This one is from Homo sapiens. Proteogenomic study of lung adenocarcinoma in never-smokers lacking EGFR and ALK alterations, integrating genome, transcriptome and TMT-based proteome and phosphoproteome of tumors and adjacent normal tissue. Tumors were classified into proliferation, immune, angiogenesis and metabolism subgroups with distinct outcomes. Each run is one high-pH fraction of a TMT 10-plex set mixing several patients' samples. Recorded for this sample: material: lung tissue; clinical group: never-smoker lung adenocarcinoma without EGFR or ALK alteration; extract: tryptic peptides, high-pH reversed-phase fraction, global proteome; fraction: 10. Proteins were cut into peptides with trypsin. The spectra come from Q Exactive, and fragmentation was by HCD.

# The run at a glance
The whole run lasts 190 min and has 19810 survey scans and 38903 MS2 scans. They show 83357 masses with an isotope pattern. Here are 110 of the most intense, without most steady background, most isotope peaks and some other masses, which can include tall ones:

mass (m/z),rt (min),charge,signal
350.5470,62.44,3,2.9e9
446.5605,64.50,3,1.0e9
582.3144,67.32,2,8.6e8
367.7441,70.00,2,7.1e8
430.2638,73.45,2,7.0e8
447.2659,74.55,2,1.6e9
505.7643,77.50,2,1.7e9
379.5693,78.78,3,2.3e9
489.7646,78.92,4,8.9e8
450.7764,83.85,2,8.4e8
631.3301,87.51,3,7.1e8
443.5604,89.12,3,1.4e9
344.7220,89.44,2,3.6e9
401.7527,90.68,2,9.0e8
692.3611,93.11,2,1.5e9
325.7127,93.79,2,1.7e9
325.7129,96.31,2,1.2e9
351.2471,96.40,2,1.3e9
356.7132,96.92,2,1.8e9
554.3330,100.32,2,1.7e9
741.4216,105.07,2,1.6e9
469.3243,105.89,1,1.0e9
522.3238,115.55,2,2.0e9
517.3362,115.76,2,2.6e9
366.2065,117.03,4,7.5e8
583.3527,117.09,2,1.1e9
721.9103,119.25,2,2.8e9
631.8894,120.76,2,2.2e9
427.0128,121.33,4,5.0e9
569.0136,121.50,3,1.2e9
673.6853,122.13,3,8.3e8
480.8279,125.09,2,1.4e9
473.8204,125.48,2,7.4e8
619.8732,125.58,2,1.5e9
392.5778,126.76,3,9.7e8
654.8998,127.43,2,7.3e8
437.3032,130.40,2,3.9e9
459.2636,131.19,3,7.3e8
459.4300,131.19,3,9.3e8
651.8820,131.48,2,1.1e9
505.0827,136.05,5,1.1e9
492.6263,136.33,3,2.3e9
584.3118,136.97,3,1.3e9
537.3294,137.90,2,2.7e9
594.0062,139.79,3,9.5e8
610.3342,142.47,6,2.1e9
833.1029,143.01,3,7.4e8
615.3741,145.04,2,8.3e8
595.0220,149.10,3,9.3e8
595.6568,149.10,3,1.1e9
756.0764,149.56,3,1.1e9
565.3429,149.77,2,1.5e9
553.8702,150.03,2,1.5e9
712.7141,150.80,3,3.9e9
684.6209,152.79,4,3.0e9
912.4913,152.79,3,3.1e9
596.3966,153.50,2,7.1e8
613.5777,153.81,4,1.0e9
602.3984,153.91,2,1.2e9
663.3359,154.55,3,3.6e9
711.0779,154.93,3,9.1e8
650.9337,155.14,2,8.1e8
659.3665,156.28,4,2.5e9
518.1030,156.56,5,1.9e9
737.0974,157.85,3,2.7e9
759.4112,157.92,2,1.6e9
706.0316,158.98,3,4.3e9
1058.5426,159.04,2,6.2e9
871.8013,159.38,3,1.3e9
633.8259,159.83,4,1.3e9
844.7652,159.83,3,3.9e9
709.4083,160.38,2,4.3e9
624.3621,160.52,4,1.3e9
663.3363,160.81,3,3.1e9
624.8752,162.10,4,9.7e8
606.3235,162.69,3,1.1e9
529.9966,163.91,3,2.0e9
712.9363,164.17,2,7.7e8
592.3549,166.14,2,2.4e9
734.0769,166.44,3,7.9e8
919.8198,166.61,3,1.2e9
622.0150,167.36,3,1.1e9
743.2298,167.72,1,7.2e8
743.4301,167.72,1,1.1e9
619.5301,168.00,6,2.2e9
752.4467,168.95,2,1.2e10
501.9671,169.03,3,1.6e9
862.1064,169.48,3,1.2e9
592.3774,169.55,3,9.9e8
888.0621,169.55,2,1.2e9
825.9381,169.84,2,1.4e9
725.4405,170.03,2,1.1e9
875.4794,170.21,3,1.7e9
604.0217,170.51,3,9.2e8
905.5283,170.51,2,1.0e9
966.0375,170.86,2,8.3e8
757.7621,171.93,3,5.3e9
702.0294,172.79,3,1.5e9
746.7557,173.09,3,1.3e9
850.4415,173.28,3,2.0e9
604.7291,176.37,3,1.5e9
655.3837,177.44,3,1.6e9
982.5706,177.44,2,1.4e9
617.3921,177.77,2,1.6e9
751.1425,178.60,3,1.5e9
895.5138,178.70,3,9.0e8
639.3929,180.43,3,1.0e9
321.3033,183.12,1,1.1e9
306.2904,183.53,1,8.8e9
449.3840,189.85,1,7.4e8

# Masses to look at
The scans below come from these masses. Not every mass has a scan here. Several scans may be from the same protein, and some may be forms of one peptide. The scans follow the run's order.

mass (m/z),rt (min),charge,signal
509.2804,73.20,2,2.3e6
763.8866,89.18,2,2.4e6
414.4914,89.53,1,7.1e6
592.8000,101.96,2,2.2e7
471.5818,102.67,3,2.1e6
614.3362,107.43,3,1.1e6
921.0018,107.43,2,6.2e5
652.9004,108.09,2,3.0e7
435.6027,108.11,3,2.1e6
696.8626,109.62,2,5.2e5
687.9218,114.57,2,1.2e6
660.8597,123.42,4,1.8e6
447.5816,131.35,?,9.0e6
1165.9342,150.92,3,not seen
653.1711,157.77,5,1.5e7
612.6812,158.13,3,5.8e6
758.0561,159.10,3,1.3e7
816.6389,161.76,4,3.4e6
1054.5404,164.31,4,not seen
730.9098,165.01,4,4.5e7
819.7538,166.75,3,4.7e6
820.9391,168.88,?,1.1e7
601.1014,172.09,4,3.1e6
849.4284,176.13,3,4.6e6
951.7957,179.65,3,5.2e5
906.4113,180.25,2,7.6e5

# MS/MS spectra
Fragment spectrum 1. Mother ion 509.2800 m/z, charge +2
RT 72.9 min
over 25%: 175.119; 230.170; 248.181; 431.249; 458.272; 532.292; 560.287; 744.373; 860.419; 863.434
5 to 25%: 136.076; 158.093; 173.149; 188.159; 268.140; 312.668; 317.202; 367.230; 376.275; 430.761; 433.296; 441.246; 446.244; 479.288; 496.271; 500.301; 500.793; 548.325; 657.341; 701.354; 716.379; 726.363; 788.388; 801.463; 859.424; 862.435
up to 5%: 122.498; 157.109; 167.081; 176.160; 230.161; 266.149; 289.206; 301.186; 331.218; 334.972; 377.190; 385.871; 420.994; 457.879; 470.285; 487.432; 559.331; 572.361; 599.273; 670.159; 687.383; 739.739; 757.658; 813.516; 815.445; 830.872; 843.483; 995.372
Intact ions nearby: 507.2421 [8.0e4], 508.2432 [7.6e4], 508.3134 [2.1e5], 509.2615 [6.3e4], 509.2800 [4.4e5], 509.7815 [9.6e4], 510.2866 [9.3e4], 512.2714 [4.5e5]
Call: (tmt)-SNEPSVR
P(correct): 98%
Protein: Protein arginine methyltransferase NDUFAF7, mitochondrial (NDUFAF7, Q7L592)
Assigned peaks:
mz,ion
157.109,y1-H2O+
158.093,y1-NH3+
175.119,y1+
230.170,tag ion
289.206,a1+
317.202,b1+
431.249,b2+
441.246,y4-NH3+
458.272,y4+
532.292,a3+
560.287,b3+
657.341,b4+
701.354,y6+
716.379,a5+
726.363,b5-H2O+
744.373,b5+
Another precursor seems to contribute: (tmt)-TDLAGRR (2+, m/z 509.30): y2+ 331.218, b2+ 446.244, b3+ 559.331, y5+ 572.361, b5+ 687.383, b6+ 843.483

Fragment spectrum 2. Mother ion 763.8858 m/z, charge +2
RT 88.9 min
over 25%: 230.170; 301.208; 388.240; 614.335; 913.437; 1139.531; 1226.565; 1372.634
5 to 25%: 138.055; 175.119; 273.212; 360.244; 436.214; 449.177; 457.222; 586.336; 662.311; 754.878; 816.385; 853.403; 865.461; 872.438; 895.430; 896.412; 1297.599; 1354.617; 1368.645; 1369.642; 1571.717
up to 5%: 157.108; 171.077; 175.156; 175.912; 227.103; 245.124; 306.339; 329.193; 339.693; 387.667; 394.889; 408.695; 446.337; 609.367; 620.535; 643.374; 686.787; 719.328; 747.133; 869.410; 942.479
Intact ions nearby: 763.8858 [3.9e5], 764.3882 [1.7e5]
Call: (tmt)-ASPEPPGPESSSR
P(correct): 99%
Protein: 182 kDa tankyrase-1-binding protein (TNKS1BP1, Q9C0C2)
Assigned peaks:
mz,ion
157.108,y1-H2O+
175.119,y1+
227.103,int(PE)
230.170,tag ion
245.124,y2-NH3+
273.212,a1+
301.208,b1+
360.244,a2+
388.240,b2+
408.695,y8++
436.214,y4+
457.222,y9++
586.336,a4+
614.335,b4+
662.311,y6+
719.328,y7+
754.878,precursor-H2O++
816.385,y8+
865.461,b7+
895.430,y9-H2O+
896.412,y9-NH3+
913.437,y9+
1139.531,y11+
1226.565,y12+

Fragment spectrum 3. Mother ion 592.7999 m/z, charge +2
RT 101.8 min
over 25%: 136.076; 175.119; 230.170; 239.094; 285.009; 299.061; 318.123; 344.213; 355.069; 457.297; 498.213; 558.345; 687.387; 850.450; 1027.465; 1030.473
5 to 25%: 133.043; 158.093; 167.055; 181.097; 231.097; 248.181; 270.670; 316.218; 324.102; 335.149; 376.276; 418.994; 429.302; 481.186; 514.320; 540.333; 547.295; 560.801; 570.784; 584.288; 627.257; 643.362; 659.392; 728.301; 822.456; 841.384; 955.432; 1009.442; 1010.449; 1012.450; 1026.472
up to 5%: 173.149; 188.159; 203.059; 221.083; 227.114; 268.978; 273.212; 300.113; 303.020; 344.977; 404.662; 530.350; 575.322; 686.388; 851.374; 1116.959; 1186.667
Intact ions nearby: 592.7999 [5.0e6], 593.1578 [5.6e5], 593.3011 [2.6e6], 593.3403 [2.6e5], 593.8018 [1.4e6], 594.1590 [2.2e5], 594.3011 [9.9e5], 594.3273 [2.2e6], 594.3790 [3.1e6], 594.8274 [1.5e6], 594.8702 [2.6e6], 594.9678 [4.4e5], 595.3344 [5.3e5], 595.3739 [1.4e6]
Call: (tmt)-NITEYC(cam)R
P(correct): 99%
Protein: ATP-dependent DNA helicase Q1 (RECQL, P46063)
Assigned peaks:
mz,ion
133.043,immonium C(cam)
136.076,immonium Y
158.093,y1-NH3+
175.119,y1+
230.170,tag ion
231.097,int(TE)
316.218,a1+
318.123,y2-NH3+
324.102,int(YC(cam))
335.149,y2+
344.213,b1+
429.302,a2+
457.297,b2+
481.186,y3-NH3+
498.213,y3+
530.350,a3+
540.333,b3-H2O+
558.345,b3+
584.288,precursor-NH3++
627.257,y4+
659.392,a4+
687.387,b4+
728.301,y5+
822.456,a5+
841.384,y6+
850.450,b5+

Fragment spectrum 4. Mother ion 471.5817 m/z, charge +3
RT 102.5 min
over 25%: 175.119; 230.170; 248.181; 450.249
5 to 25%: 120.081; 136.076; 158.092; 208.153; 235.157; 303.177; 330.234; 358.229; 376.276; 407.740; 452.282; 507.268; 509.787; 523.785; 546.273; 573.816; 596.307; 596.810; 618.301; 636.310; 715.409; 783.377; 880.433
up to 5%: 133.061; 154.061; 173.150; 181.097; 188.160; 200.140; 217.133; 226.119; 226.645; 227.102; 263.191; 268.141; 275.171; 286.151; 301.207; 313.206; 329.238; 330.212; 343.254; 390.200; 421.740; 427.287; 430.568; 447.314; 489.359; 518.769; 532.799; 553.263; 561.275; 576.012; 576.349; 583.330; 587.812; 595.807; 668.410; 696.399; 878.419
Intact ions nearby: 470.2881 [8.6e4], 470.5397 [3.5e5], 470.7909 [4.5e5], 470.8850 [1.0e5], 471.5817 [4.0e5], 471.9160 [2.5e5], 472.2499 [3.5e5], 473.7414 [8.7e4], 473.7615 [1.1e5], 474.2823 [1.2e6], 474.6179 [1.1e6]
Call: (tmt)-M(ox)RPFEGFQR
P(correct): 99%
Protein: Heterogeneous nuclear ribonucleoprotein U-like protein 1 (HNRNPUL1, Q9BUJ2)
Assigned peaks:
mz,ion
120.081,immonium F
158.092,y1-NH3+
175.119,y1+
230.170,tag ion
286.151,y2-NH3+
303.177,y2+
450.249,y3+
507.268,y4+
518.769,y8++
618.301,y5-H2O+
636.310,y5+
783.377,y6+
880.433,y7+

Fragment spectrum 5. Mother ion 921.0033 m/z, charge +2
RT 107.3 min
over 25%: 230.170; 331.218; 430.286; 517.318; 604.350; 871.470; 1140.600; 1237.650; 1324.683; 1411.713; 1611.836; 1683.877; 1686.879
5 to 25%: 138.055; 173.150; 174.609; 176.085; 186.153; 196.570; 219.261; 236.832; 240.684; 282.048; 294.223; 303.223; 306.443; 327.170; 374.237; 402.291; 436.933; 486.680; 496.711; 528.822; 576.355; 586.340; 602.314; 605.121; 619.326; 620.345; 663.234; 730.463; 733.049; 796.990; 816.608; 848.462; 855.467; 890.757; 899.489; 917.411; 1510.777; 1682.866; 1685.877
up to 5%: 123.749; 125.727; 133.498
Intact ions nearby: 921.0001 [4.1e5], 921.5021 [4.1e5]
Call: (tmt)-TVSSPPTSPRPGSAATV
P(correct): 99%
Protein: Signal recognition particle subunit SRP72 (SRP72, O76094)
Assigned peaks:
mz,ion
230.170,tag ion
303.223,a1+
331.218,b1+
402.291,a2+
430.286,b2+
517.318,b3+
576.355,a4+
586.340,b4-H2O+
602.314,y7+
604.350,b4+
619.326,y13++
620.345,b10++
855.467,y9+
1140.600,y12+
1237.650,y13+
1324.683,y14+
1411.713,y15+
1510.777,y16+

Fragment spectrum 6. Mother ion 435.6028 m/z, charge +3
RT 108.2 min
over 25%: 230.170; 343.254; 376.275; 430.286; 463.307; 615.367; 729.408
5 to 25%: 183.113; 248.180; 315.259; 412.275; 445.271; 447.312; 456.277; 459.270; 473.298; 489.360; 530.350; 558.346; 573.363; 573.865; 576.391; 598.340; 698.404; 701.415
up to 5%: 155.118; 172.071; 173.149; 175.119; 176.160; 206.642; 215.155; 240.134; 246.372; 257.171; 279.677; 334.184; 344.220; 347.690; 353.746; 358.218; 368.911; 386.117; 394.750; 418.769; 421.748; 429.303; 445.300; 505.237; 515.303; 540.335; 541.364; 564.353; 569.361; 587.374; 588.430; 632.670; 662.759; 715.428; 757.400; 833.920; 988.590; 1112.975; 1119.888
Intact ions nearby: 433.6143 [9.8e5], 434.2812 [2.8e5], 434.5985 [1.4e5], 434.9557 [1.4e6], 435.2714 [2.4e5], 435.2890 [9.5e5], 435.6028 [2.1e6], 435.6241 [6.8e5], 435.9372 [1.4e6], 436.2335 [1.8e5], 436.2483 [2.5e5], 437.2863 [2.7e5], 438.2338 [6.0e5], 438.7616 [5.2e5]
Call: (tmt)-ISQGNISK(tmt)
P(correct): 99%
Protein: Signal recognition particle subunit SRP72 (SRP72, O76094)
Assigned peaks:
mz,ion
172.071,int(GN)
230.170,tag ion
315.259,a1+
343.254,b1+
376.275,y1+
412.275,b2-H2O+
430.286,b2+
445.300,y2-H2O+
463.307,y2+
530.350,a3+
540.335,b3-H2O+
558.346,b3+
576.391,y3+
587.374,a4+
598.340,b4-NH3+
615.367,b4+
701.415,a5+
729.408,b5+

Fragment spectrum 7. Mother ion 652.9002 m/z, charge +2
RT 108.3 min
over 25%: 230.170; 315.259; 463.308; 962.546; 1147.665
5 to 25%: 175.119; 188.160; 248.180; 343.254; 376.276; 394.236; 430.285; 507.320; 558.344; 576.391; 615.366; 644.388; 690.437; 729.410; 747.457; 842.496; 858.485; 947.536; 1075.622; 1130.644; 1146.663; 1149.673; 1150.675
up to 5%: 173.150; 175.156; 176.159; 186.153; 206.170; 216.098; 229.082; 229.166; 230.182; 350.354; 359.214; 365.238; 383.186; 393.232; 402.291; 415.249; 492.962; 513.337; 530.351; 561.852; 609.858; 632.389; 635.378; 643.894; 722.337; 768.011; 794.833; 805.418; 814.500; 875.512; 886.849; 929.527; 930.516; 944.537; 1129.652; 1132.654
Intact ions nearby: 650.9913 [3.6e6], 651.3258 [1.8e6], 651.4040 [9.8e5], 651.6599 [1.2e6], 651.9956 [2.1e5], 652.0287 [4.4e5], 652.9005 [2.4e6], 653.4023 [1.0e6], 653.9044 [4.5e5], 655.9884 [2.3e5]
The same neutral mass as scan 6, at another charge and at about the same time. Shared peaks include scan 6's b1+, b2+, b3+, b4+, b5+, y1+, y2+ and y3+.
Call: (tmt)-ISQGNISK(tmt)
P(correct): 99%
Protein: Signal recognition particle subunit SRP72 (SRP72, O76094)
Assigned peaks:
mz,ion
216.098,int(SQ)
230.170,tag ion
315.259,a1+
343.254,b1+
376.276,y1+
402.291,a2+
430.285,b2+
463.308,y2+
530.351,a3+
558.344,b3+
576.391,y3+
615.366,b4+
643.894,precursor-H2O++
644.388,precursor-NH3++
690.437,y4+
729.410,b5+
747.457,y5+
814.500,a6+
842.496,b6+
858.485,y6-NH3+
875.512,y6+
929.527,b7+
944.537,y7-H2O+
962.546,y7+

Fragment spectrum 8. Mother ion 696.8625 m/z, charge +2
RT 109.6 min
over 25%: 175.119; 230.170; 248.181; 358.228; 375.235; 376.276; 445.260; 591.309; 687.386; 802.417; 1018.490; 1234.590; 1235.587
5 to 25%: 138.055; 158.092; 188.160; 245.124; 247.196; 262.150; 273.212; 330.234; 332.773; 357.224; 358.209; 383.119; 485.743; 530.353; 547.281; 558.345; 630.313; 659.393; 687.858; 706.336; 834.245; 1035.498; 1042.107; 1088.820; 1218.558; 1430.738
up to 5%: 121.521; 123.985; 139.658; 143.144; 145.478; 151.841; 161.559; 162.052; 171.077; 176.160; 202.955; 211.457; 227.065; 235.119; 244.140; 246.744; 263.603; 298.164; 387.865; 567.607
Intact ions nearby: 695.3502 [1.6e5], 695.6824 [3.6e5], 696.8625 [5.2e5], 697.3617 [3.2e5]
Call: (tmt)-QSLEDSESLR
P(correct): 90%
Alternatives: (tmt)-QSLEDSELSR, 5%
These differ by one swap of neighbours.
Protein: Leucine-rich repeat-containing protein 45 (LRRC45, Q96CN5)
Assigned peaks for the leading candidate:
mz,ion
158.092,y1-NH3+
175.119,y1+
230.170,tag ion
330.234,a1+
357.224,y3-H2O+
358.209,y3-NH3+
358.228,b1+
375.235,y3+
445.260,b2+
530.353,a3+
558.345,b3+
591.309,y5+
659.393,a4+
687.386,b4+
687.858,precursor-H2O++
706.336,y6+
802.417,b5+
1018.490,b7+
1035.498,y9+

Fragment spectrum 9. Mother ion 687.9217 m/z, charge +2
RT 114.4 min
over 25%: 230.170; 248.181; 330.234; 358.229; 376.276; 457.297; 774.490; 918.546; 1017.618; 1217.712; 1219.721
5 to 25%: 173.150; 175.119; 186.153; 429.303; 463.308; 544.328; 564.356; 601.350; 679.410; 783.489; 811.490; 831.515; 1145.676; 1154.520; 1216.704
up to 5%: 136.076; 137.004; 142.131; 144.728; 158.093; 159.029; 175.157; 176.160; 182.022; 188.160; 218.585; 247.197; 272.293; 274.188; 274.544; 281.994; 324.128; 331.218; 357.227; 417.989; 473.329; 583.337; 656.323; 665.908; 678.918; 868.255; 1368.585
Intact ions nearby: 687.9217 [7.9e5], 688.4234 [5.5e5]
Call: (tmt)-QVSGPLTSK(tmt)
P(correct): 99%
Protein: Sex hormone-binding globulin (SHBG, P04278)
Assigned peaks:
mz,ion
230.170,tag ion
330.234,a1+
358.229,b1+
376.276,y1+
429.303,a2+
457.297,b2+
463.308,y2+
544.328,b3+
564.356,y3+
583.337,b4-H2O+
601.350,b4+
678.918,precursor-H2O++
679.410,precursor-NH3++
774.490,y5+
783.489,a6+
811.490,b6+
831.515,y6+
918.546,y7+
1017.618,y8+

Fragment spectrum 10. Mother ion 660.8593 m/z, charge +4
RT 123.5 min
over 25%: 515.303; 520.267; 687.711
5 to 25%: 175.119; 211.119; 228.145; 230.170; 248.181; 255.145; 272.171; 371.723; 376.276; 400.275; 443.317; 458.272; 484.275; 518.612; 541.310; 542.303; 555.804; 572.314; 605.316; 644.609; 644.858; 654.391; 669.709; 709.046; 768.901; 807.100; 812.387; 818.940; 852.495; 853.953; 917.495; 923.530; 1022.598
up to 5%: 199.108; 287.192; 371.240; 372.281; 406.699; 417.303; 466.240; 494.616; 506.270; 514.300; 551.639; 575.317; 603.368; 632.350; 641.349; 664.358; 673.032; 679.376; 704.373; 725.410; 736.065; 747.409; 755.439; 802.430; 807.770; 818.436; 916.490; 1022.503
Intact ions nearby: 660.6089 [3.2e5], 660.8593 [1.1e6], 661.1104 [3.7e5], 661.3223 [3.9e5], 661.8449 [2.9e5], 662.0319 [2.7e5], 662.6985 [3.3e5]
Call: (tmt)-GLDARPEVTRNDVAPTLM(ox)SVPR as its M+1 isotope
P(correct): 90%
Protein: Cadherin-1 (CDH1, P12830)
Assigned peaks:
mz,ion
175.119,y1+
199.108,int(PT)
228.145,int(AR)
230.170,tag ion
255.145,y2-NH3+
272.171,y2+
287.192,b1+
371.240,y3+
371.723,b5++
372.281,a2+
400.275,b2+
458.272,y4+
515.303,b3+
518.612,b12+++
541.310,y5-CH4SO+
551.639,b13+++
575.317,b14+++
641.349,b16+++
644.609,precursor-CH4SO++++
644.858,precursor-CH4SO++++ M+1
654.391,y6-CH4SO+
709.046,y19+++
725.410,b5-NH3+
755.439,y7-CH4SO+
768.901,b12-NH3++
818.436,b13-NH3++
818.940,b13-NH3++ M+1
852.495,y8-CH4SO+
853.953,b14-NH3++
916.490,y8+
917.495,y8+ M+1
923.530,y9-CH4SO+
1022.598,y10-CH4SO+

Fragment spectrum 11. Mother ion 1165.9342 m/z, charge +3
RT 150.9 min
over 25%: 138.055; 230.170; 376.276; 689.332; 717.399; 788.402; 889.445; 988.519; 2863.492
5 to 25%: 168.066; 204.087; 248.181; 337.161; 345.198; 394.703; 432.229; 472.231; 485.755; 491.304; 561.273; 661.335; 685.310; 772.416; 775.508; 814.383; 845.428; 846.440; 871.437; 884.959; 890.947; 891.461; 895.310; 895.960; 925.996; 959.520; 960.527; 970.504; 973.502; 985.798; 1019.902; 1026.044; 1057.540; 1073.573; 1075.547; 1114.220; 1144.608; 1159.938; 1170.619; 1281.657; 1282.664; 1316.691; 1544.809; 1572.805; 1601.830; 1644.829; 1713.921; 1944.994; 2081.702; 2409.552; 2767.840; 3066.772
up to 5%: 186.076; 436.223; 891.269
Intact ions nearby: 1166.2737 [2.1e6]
Call: (tmt)-DSEQVTVSLQNLGIHAGAYHANLEPEDK(tmt) as its M+2 isotope
P(correct): 65%
Alternatives: (tmt)-DSEQVTVSLQN(deam)LGIHAGAYHANLEPEDK(tmt) as its M+1 isotope, 35%
The 1 Da shift has two readings: isotope or deamidation.
Protein: ATP-dependent DNA helicase Q1 (RECQL, P46063)
Assigned peaks for the leading candidate:
mz,ion
230.170,tag ion
337.161,int(HAGA)
345.198,b1+
376.276,y1+
432.229,b2+
491.304,y2+
561.273,b3+
661.335,a4+
689.332,b4+
717.399,y4+
788.402,b5+
846.440,y5+
871.437,b6-H2O+
889.445,b6+
890.947,y14++
925.996,b15++
959.520,y6+
960.527,a7+
970.504,b7-H2O+
988.519,b7+
1057.540,b8-H2O+
1073.573,y7+
1075.547,b8+
1144.608,y8+
1170.619,b9-H2O+
1281.657,y9+
1282.664,y9+ M+1
1316.691,b10+
1713.921,b14+

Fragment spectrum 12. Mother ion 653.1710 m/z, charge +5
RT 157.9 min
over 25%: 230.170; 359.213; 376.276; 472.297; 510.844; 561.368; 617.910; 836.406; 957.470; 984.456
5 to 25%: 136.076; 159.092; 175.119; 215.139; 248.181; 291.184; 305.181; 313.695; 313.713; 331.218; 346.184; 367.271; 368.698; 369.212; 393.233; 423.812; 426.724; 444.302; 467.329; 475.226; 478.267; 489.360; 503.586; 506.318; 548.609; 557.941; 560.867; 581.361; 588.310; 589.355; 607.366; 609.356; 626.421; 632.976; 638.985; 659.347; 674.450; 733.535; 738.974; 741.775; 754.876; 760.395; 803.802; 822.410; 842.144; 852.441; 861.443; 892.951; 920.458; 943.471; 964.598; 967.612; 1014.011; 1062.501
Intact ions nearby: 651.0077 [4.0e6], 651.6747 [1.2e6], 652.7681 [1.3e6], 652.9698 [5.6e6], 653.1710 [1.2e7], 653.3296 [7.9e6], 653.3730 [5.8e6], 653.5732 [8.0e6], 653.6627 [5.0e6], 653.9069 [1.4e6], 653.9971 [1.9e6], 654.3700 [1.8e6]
Call: (tmt)-EIHQDWANREYIEIITSSIK(tmt)K(tmt) as its M+1 isotope
P(correct): 99%
Protein: Protein BRICK1 (BRK1, Q8WUW1)
Assigned peaks:
mz,ion
136.076,immonium Y
159.092,immonium W
215.139,int(IT)
230.170,tag ion
305.181,b3++
331.218,a1+
359.213,b1+
367.271,y2++
369.212,b4++
376.276,y1+
423.812,y3++
426.724,b5++
444.302,a2+
467.329,y4++
472.297,b2+
503.586,b10+++
510.844,y5++
557.941,b11+++
561.368,y6++
581.361,a3+
609.356,b3+
617.910,y7++
674.450,y8++
733.535,y2+
738.974,y9++
741.775,y15+++
754.876,b10++
803.802,y16+++
836.406,b11++
842.144,y17+++
852.441,b5+
892.951,b12++
957.470,b13++
1014.011,b14++

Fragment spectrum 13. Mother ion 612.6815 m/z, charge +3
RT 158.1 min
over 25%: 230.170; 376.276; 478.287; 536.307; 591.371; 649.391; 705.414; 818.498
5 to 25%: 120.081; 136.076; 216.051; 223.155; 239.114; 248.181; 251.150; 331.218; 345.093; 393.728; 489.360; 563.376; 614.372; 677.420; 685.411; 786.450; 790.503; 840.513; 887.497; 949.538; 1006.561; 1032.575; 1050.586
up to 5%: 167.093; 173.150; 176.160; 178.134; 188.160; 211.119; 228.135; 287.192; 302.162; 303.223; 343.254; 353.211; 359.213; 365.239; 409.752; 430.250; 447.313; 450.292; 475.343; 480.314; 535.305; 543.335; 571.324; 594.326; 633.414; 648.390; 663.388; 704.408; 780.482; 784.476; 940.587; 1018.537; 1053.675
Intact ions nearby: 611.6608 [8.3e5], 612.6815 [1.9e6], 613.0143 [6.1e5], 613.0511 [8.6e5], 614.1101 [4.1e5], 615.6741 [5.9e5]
Call: (tmt)-TFINLMTHIC(cam)K(tmt)
P(correct): 99%
Protein: V-type proton ATPase subunit H (ATP6V1H, Q9UI12)
Assigned peaks:
mz,ion
120.081,immonium F
211.119,int(TH-CO)
223.155,int(HI-CO)
228.135,int(IN)
230.170,tag ion
239.114,int(TH)
251.150,int(HI)
303.223,a1+
331.218,b1+
376.276,y1+
393.728,y4++
450.292,a2+
478.287,b2+
536.307,y2+
563.376,a3+
591.371,b3+
594.326,b8++
649.391,y3+
677.420,a4+
705.414,b4+
786.450,y4+
790.503,a5+
818.498,b5+
887.497,y5+
949.538,b6+
1018.537,y6+
1032.575,b7-H2O+
1050.586,b7+

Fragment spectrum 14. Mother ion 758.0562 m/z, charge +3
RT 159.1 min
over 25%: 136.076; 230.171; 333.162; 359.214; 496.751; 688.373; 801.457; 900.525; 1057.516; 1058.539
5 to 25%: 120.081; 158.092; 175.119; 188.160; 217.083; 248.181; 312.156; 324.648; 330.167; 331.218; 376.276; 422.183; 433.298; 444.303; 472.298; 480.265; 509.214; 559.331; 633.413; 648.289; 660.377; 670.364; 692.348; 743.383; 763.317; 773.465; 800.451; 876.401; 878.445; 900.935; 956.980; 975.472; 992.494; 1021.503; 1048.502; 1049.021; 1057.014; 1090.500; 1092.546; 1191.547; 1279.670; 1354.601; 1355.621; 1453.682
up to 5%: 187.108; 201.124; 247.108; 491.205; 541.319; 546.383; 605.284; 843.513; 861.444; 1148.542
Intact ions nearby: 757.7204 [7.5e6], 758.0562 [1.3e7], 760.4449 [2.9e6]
Call: (tmt)-ELSELVYTDVLDRSC(cam)SR as its M+1 isotope
P(correct): 99%
Protein: Marginal zone B- and B1-cell-specific protein (MZB1, Q8WU39)
Assigned peaks:
mz,ion
136.076,immonium Y
158.092,y1-NH3+
175.119,y1+
201.124,int(LS)
217.083,int(SE)
230.171,tag ion
312.156,int(LSE-H2O)
324.648,y5-NH3++
330.167,int(LSE)
331.218,a1+
333.162,y5++
359.214,b1+
422.183,y3+
444.303,a2+
472.298,b2+
491.205,y4-H2O+
496.751,y8++
509.214,y4+
541.319,b3-H2O+
559.331,b3+
648.289,y5-NH3+
660.377,a4+
670.364,b4-H2O+
688.373,b4+
763.317,y6-NH3+
773.465,a5+
801.457,b5+
876.401,y7-NH3+
900.525,b6+
956.980,y16++
975.472,y8-NH3+
992.494,y8+
1049.021,b16++
1090.500,y9-NH3+
1191.547,y10-NH3+
1279.670,b9+
1354.601,y11-NH3+
1453.682,y12-NH3+

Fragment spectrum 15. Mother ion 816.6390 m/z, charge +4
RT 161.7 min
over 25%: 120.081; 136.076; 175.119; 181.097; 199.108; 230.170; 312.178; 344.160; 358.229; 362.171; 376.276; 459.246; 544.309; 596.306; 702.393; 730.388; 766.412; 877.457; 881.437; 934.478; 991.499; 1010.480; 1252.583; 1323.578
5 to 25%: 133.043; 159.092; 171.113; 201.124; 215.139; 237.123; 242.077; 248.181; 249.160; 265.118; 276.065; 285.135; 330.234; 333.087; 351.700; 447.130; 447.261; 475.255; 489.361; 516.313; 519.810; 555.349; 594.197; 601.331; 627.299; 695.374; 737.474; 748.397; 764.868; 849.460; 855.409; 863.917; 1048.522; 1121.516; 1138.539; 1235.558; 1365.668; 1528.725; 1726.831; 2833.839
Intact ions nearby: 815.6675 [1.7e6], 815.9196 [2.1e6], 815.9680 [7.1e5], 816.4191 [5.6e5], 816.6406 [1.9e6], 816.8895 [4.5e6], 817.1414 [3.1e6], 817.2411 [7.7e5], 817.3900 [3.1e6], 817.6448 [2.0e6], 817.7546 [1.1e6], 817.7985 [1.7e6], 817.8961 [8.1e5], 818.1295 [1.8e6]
Call: (tmt)-QWWFGGGC(cam)DLTPTYLNQEDAVHFHR
P(correct): 99%
Protein: Oxygen-dependent coproporphyrinogen-III oxidase, mitochondrial (CPOX, P36551)
Assigned peaks:
mz,ion
120.081,immonium F
133.043,immonium C(cam)
136.076,immonium Y
159.092,immonium W
171.113,int(AV)
175.119,y1+
181.097,int(TP-H2O)
199.108,int(TP)
215.139,int(LT)
230.170,tag ion
237.123,int(TY-CO)
265.118,int(TY)
276.065,int(C(cam)D)
285.135,int(HF)
312.178,y2+
330.234,a1+
333.087,int(GC(cam)D)
344.160,int(PTY-H2O)
358.229,b1+
362.171,int(PTY)
459.246,y3+
475.255,int(PTYL)
516.313,a2+
544.309,b2+
596.306,y4+
695.374,y5+
702.393,a3+
730.388,b3+
764.868,y12++
766.412,y6+
849.460,a4+
855.409,y14-NH3++
863.917,y14++
877.457,b4+
881.437,y7+
934.478,b5+
991.499,b6+
1010.480,y8+
1048.522,b7+
1121.516,y9-NH3+
1138.539,y9+
1235.558,y10-NH3+
1252.583,y10+
1323.578,b9+
1365.668,y11+
1528.725,y12+
1726.831,y14+

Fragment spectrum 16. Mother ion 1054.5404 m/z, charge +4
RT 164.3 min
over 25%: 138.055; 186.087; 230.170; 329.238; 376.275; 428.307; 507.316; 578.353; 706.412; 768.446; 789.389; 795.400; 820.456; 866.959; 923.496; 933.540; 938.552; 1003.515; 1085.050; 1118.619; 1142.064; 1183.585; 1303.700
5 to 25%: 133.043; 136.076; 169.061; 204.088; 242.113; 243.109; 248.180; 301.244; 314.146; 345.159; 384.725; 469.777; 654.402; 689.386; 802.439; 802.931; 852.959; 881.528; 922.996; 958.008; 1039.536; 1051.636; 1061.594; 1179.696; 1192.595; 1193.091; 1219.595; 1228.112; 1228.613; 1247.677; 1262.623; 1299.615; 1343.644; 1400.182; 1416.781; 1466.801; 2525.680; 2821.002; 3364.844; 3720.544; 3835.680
Call: (tmt)-VVPENLGLQEGTHELC(cam)YNTAC(cam)ALIGQGQLNQAMK(tmt)
P(correct): 99%
Protein: Signal recognition particle subunit SRP72 (SRP72, O76094)
Assigned peaks:
mz,ion
133.043,immonium C(cam)
136.076,immonium Y
186.087,int(GQ)
230.170,tag ion
243.109,int(NQ)
301.244,a1+
314.146,int(QGQ)
329.238,b1+
345.159,int(C(cam)AL)
376.275,y1+
428.307,b2+
507.316,y2+
578.353,y3+
654.402,b4+
689.386,y4-NH3+
706.412,y4+
768.446,b5+
802.439,b13++
820.456,y5+
866.959,b14++
881.528,b6+
923.496,b15++
933.540,y6+
938.552,b7+
958.008,y16-H2O++
1003.515,b16++
1051.636,b8+
1061.594,y7+
1085.050,b17++
1118.619,y8+
1142.064,b18++
1179.696,b9+
1183.585,b19-H2O++
1192.595,b19++
1193.091,b19++ M+1
1219.595,b20-NH3++
1228.112,b20++
1228.613,b20++ M+1
1299.615,b21-NH3++
1303.700,y10+
1343.644,b22++
1400.182,b23++
1416.781,y11+
1466.801,b12+

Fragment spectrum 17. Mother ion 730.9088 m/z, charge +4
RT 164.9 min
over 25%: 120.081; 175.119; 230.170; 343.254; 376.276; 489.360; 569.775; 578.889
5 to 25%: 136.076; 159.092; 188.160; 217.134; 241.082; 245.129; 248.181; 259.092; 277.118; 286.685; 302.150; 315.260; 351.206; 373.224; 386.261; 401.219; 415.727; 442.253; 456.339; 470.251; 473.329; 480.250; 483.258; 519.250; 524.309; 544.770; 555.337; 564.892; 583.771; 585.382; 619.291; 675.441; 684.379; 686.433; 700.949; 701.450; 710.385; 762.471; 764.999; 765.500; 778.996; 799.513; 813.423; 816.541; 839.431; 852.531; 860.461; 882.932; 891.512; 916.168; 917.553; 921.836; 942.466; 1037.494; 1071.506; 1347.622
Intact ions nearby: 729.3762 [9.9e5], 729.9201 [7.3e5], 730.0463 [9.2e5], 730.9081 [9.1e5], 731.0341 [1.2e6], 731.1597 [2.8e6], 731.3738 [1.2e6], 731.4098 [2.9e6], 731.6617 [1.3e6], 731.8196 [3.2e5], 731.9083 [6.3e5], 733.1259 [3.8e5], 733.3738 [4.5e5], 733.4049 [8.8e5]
Call: (tmt)-LIETLK(tmt)PFGVFEEEEELQRR
P(correct): 99%
Protein: Poly(A) polymerase alpha (PAPOLA, P51003)
Assigned peaks:
mz,ion
120.081,immonium F
175.119,y1+
217.134,int(PF-CO)
230.170,tag ion
241.082,int(EE-H2O)
245.129,int(PF)
259.092,int(EE)
277.118,int(FE)
286.685,y4++
302.150,int(PFG)
315.260,a1+
343.254,b1+
351.206,y5++
401.219,int(PFGV)
415.727,y6++
442.253,y3-NH3+
456.339,b2+
480.250,y7++
544.770,y8++
555.337,y4-NH3+
578.889,b6++
585.382,b3+
684.379,y5-NH3+
686.433,b4+
700.949,b8++
701.450,b8++ M+1
778.996,b10++
799.513,b5+
813.423,y6-NH3+
852.531,b11++
882.932,y14++
916.168,b19+++
942.466,y7-NH3+
1071.506,y8-NH3+
1347.622,y10-NH3+

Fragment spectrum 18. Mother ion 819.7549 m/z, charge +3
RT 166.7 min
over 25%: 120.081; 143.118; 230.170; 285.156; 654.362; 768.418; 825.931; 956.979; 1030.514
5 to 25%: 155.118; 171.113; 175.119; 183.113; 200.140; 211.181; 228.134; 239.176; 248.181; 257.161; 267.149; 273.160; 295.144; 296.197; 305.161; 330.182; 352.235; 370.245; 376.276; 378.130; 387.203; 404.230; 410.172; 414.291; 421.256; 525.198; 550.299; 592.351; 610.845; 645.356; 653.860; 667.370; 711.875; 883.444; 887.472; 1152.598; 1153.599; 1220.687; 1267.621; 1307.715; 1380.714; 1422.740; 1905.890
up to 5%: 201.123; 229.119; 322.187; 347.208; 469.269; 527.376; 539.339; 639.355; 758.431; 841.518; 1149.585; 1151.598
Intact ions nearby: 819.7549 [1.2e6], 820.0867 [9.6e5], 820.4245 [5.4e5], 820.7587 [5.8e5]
Call: GIGGIFFDDLDSPSK(tmt)EEVFR
P(correct): 99%
Protein: Oxygen-dependent coproporphyrinogen-III oxidase, mitochondrial (CPOX, P36551)
Assigned peaks:
mz,ion
120.081,immonium F
143.118,a2+
171.113,b2+
175.119,y1+
200.140,a3+
201.123,int(DL-CO)
228.134,b3+
229.119,int(DL)
230.170,tag ion
257.161,a4+
267.149,int(FF-CO)
285.156,b4+
295.144,int(FF)
305.161,y2-NH3+
322.187,y2+
378.130,int(FDD)
404.230,y3-NH3+
410.172,int(FFD)
421.256,y3+
525.198,int(FFDD)
550.299,y4+
610.845,y8++
645.356,y9-H2O++
654.362,y9++
711.875,y10++
768.418,y11++
825.931,y12++
883.444,y13++
956.979,y14++
1030.514,y15++
1220.687,y8+
1307.715,y9+
1422.740,y10+

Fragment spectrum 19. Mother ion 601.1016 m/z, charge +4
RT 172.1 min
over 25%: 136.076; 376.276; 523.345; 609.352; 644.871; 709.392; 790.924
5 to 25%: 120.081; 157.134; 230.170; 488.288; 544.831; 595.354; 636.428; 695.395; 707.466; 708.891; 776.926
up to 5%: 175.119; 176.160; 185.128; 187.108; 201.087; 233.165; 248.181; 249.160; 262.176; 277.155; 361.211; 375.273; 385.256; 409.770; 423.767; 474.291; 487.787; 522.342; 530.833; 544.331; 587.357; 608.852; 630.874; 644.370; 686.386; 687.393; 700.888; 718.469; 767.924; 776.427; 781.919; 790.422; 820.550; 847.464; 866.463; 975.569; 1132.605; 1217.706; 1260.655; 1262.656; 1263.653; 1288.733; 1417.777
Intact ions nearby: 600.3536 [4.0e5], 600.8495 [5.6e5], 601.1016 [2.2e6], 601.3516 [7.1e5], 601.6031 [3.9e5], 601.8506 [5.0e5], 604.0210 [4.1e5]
Call: (tmt)-MK(tmt)QELEAEYLAIFK(tmt) as its M+1 isotope
P(correct): 99%
Protein: Sorting nexin-6 (SNX6, Q9UNH7) (or a close relative)
Assigned peaks:
mz,ion
120.081,immonium F
136.076,immonium Y
157.134,int(LA-CO)
185.128,int(LA)
201.087,int(EA)
230.170,tag ion
249.160,int(YL-CO)
262.176,y2++
277.155,int(YL)
361.211,b1+
376.276,y1+
423.767,b3++
488.288,b4++
523.345,y2+
544.831,b5++
609.352,b6++
636.428,y3+
644.871,b7++
707.466,y4+
709.392,b8++
718.469,b2+
781.919,b9-H2O++
790.924,b9++
820.550,y5+
847.464,b10++
975.569,b4+
1217.706,b6+
1288.733,b7+
1417.777,b8+

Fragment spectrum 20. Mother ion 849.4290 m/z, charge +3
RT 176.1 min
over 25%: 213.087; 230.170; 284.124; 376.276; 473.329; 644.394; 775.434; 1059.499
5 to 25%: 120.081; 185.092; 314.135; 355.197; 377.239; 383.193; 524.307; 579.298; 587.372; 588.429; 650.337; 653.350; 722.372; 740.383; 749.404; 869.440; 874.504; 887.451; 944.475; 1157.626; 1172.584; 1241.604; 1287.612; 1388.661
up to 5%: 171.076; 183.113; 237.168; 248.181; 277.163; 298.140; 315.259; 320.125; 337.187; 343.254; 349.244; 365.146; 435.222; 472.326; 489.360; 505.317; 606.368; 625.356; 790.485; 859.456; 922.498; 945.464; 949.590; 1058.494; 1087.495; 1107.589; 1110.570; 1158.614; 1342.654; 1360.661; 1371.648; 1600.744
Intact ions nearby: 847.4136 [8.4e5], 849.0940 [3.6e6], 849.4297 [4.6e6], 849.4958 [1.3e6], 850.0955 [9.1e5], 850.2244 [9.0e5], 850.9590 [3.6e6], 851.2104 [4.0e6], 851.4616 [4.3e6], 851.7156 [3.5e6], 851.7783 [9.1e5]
Call: no peptide assigned

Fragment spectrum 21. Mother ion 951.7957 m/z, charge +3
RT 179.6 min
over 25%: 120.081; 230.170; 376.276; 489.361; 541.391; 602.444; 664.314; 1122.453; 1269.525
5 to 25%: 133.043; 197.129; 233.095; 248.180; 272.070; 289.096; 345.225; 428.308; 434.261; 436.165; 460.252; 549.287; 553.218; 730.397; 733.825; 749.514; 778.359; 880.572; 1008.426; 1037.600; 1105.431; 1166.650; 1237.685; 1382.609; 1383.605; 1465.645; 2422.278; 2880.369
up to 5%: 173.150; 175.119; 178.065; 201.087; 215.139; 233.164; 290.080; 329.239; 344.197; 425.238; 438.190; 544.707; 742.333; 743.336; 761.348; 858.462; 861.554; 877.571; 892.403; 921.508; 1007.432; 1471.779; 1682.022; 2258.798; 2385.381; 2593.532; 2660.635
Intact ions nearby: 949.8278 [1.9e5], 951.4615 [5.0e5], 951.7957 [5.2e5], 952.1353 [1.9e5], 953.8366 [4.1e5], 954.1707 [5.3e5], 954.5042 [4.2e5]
Call: (tmt)-GFDDNNDDFLTMAEC(cam)QFIIK(tmt) as its M+2 isotope
P(correct): 99%
Protein: Anoctamin-10 (ANO10, Q9NW15)
Assigned peaks:
mz,ion
120.081,immonium F
133.043,immonium C(cam)
197.129,int(LT-H2O)
201.087,int(AE)
215.139,int(LT)
230.170,tag ion
233.095,int(TM)
272.070,int(EC(cam)-H2O)
289.096,int(C(cam)Q)
290.080,int(EC(cam))
376.276,y1+
434.261,b2+
436.165,int(C(cam)QF)
489.361,y2+
549.287,b3+
602.444,y3+
664.314,b4+
749.514,y4+
778.359,b5+
877.571,y5+
892.403,b6+
1007.432,b7+
1037.600,y6+
1105.431,b8-NH3+
1122.453,b8+
1166.650,y7+
1237.685,y8+
1269.525,b9+
1382.609,b10+
1383.605,b10+ M+1
1465.645,b11-H2O+

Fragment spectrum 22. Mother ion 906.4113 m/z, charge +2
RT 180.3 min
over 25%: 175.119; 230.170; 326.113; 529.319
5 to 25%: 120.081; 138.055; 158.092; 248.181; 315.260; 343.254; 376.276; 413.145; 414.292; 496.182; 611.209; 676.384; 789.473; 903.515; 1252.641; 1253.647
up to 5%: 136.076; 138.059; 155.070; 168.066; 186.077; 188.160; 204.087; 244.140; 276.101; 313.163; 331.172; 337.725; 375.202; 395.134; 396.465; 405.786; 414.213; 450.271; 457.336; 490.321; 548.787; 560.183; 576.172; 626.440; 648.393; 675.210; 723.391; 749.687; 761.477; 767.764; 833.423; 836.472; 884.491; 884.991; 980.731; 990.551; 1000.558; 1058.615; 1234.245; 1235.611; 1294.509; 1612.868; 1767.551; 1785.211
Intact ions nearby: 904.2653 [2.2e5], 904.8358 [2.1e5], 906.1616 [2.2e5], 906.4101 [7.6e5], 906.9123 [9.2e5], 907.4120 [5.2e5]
Call: (tmt)-IADFLNSFDM(ox)SC(triox)R
P(correct): 90%
Protein: Protein BRICK1 (BRK1, Q8WUW1)
Assigned peaks:
mz,ion
120.081,immonium F
158.092,y1-NH3+
175.119,y1+
230.170,tag ion
315.260,a1+
326.113,y2+
343.254,b1+
375.202,int(FLN)
395.134,y3-H2O+
413.145,y3+
414.292,b2+
496.182,y4-CH4SO+
529.319,b3+
560.183,y4+
611.209,y5-CH4SO+
648.393,a4+
675.210,y5+
676.384,b4+
761.477,a5+
789.473,b5+
903.515,b6+
990.551,b7+
1235.611,b9-NH3+
1252.641,b9+
1253.647,b9+ M+1

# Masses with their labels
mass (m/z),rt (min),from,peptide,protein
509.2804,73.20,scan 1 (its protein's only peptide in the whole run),(tmt)-SNEPSVR,NDUFAF7 (rests on one peptide)
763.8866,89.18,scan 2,(tmt)-ASPEPPGPESSSR,TNKS1BP1
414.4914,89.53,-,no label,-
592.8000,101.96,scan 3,(tmt)-NITEYC(cam)R,RECQL
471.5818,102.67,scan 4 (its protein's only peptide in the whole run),(tmt)-M(ox)RPFEGFQR,HNRNPUL1 (rests on one peptide)
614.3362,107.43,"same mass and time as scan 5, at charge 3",(tmt)-TVSSPPTSPRPGSAATV,SRP72
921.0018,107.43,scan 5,(tmt)-TVSSPPTSPRPGSAATV,SRP72
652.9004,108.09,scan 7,(tmt)-ISQGNISK(tmt),SRP72
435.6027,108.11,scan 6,(tmt)-ISQGNISK(tmt),SRP72
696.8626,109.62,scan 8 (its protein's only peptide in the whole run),(tmt)-QSLEDSESLR,LRRC45 (rests on one peptide)
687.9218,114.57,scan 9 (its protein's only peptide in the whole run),(tmt)-QVSGPLTSK(tmt),SHBG (rests on one peptide)
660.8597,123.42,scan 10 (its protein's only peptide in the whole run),(tmt)-GLDARPEVTRNDVAPTLM(ox)SVPR as its M+1 isotope,CDH1 (rests on one peptide)
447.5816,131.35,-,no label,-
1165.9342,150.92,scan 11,(tmt)-DSEQVTVSLQNLGIHAGAYHANLEPEDK(tmt) as its M+2 isotope (uncertain),RECQL
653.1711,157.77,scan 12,(tmt)-EIHQDWANREYIEIITSSIK(tmt)K(tmt) as its M+1 isotope,BRK1
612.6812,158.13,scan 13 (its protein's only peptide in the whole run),(tmt)-TFINLMTHIC(cam)K(tmt),ATP6V1H (rests on one peptide)
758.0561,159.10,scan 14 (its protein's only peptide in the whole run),(tmt)-ELSELVYTDVLDRSC(cam)SR as its M+1 isotope,MZB1 (rests on one peptide)
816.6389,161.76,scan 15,(tmt)-QWWFGGGC(cam)DLTPTYLNQEDAVHFHR,CPOX
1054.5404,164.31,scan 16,(tmt)-VVPENLGLQEGTHELC(cam)YNTAC(cam)ALIGQGQLNQAMK(tmt),SRP72
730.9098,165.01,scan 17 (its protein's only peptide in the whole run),(tmt)-LIETLK(tmt)PFGVFEEEEELQRR,PAPOLA (rests on one peptide)
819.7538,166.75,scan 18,GIGGIFFDDLDSPSK(tmt)EEVFR,CPOX
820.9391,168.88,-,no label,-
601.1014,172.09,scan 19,(tmt)-MK(tmt)QELEAEYLAIFK(tmt) as its M+1 isotope,SNX6 (or a close relative)
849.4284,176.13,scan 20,no label,-
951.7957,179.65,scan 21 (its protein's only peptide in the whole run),(tmt)-GFDDNNDDFLTMAEC(cam)QFIIK(tmt) as its M+2 isotope,ANO10 (rests on one peptide)
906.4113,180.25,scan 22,(tmt)-IADFLNSFDM(ox)SC(triox)R,BRK1

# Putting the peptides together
- Scans 3 and 11: 2 peptides of ATP-dependent DNA helicase Q1 (RECQL, P46063). These scans cover residues 326-353 and 488-494 of its 649 residues.
- Scans 5, 6, 7 and 16: 3 peptides of Signal recognition particle subunit SRP72 (SRP72, O76094). These scans cover residues 164-197, 384-391 and 618-634 of its 671 residues.
- Scans 12 and 22: 2 peptides of Protein BRICK1 (BRK1, Q8WUW1). These scans cover residues 11-44 of its 75 residues.
- Scans 15 and 18: 2 peptides of Oxygen-dependent coproporphyrinogen-III oxidase, mitochondrial (CPOX, P36551). These scans cover residues 274-298 and 333-352 of its 454 residues.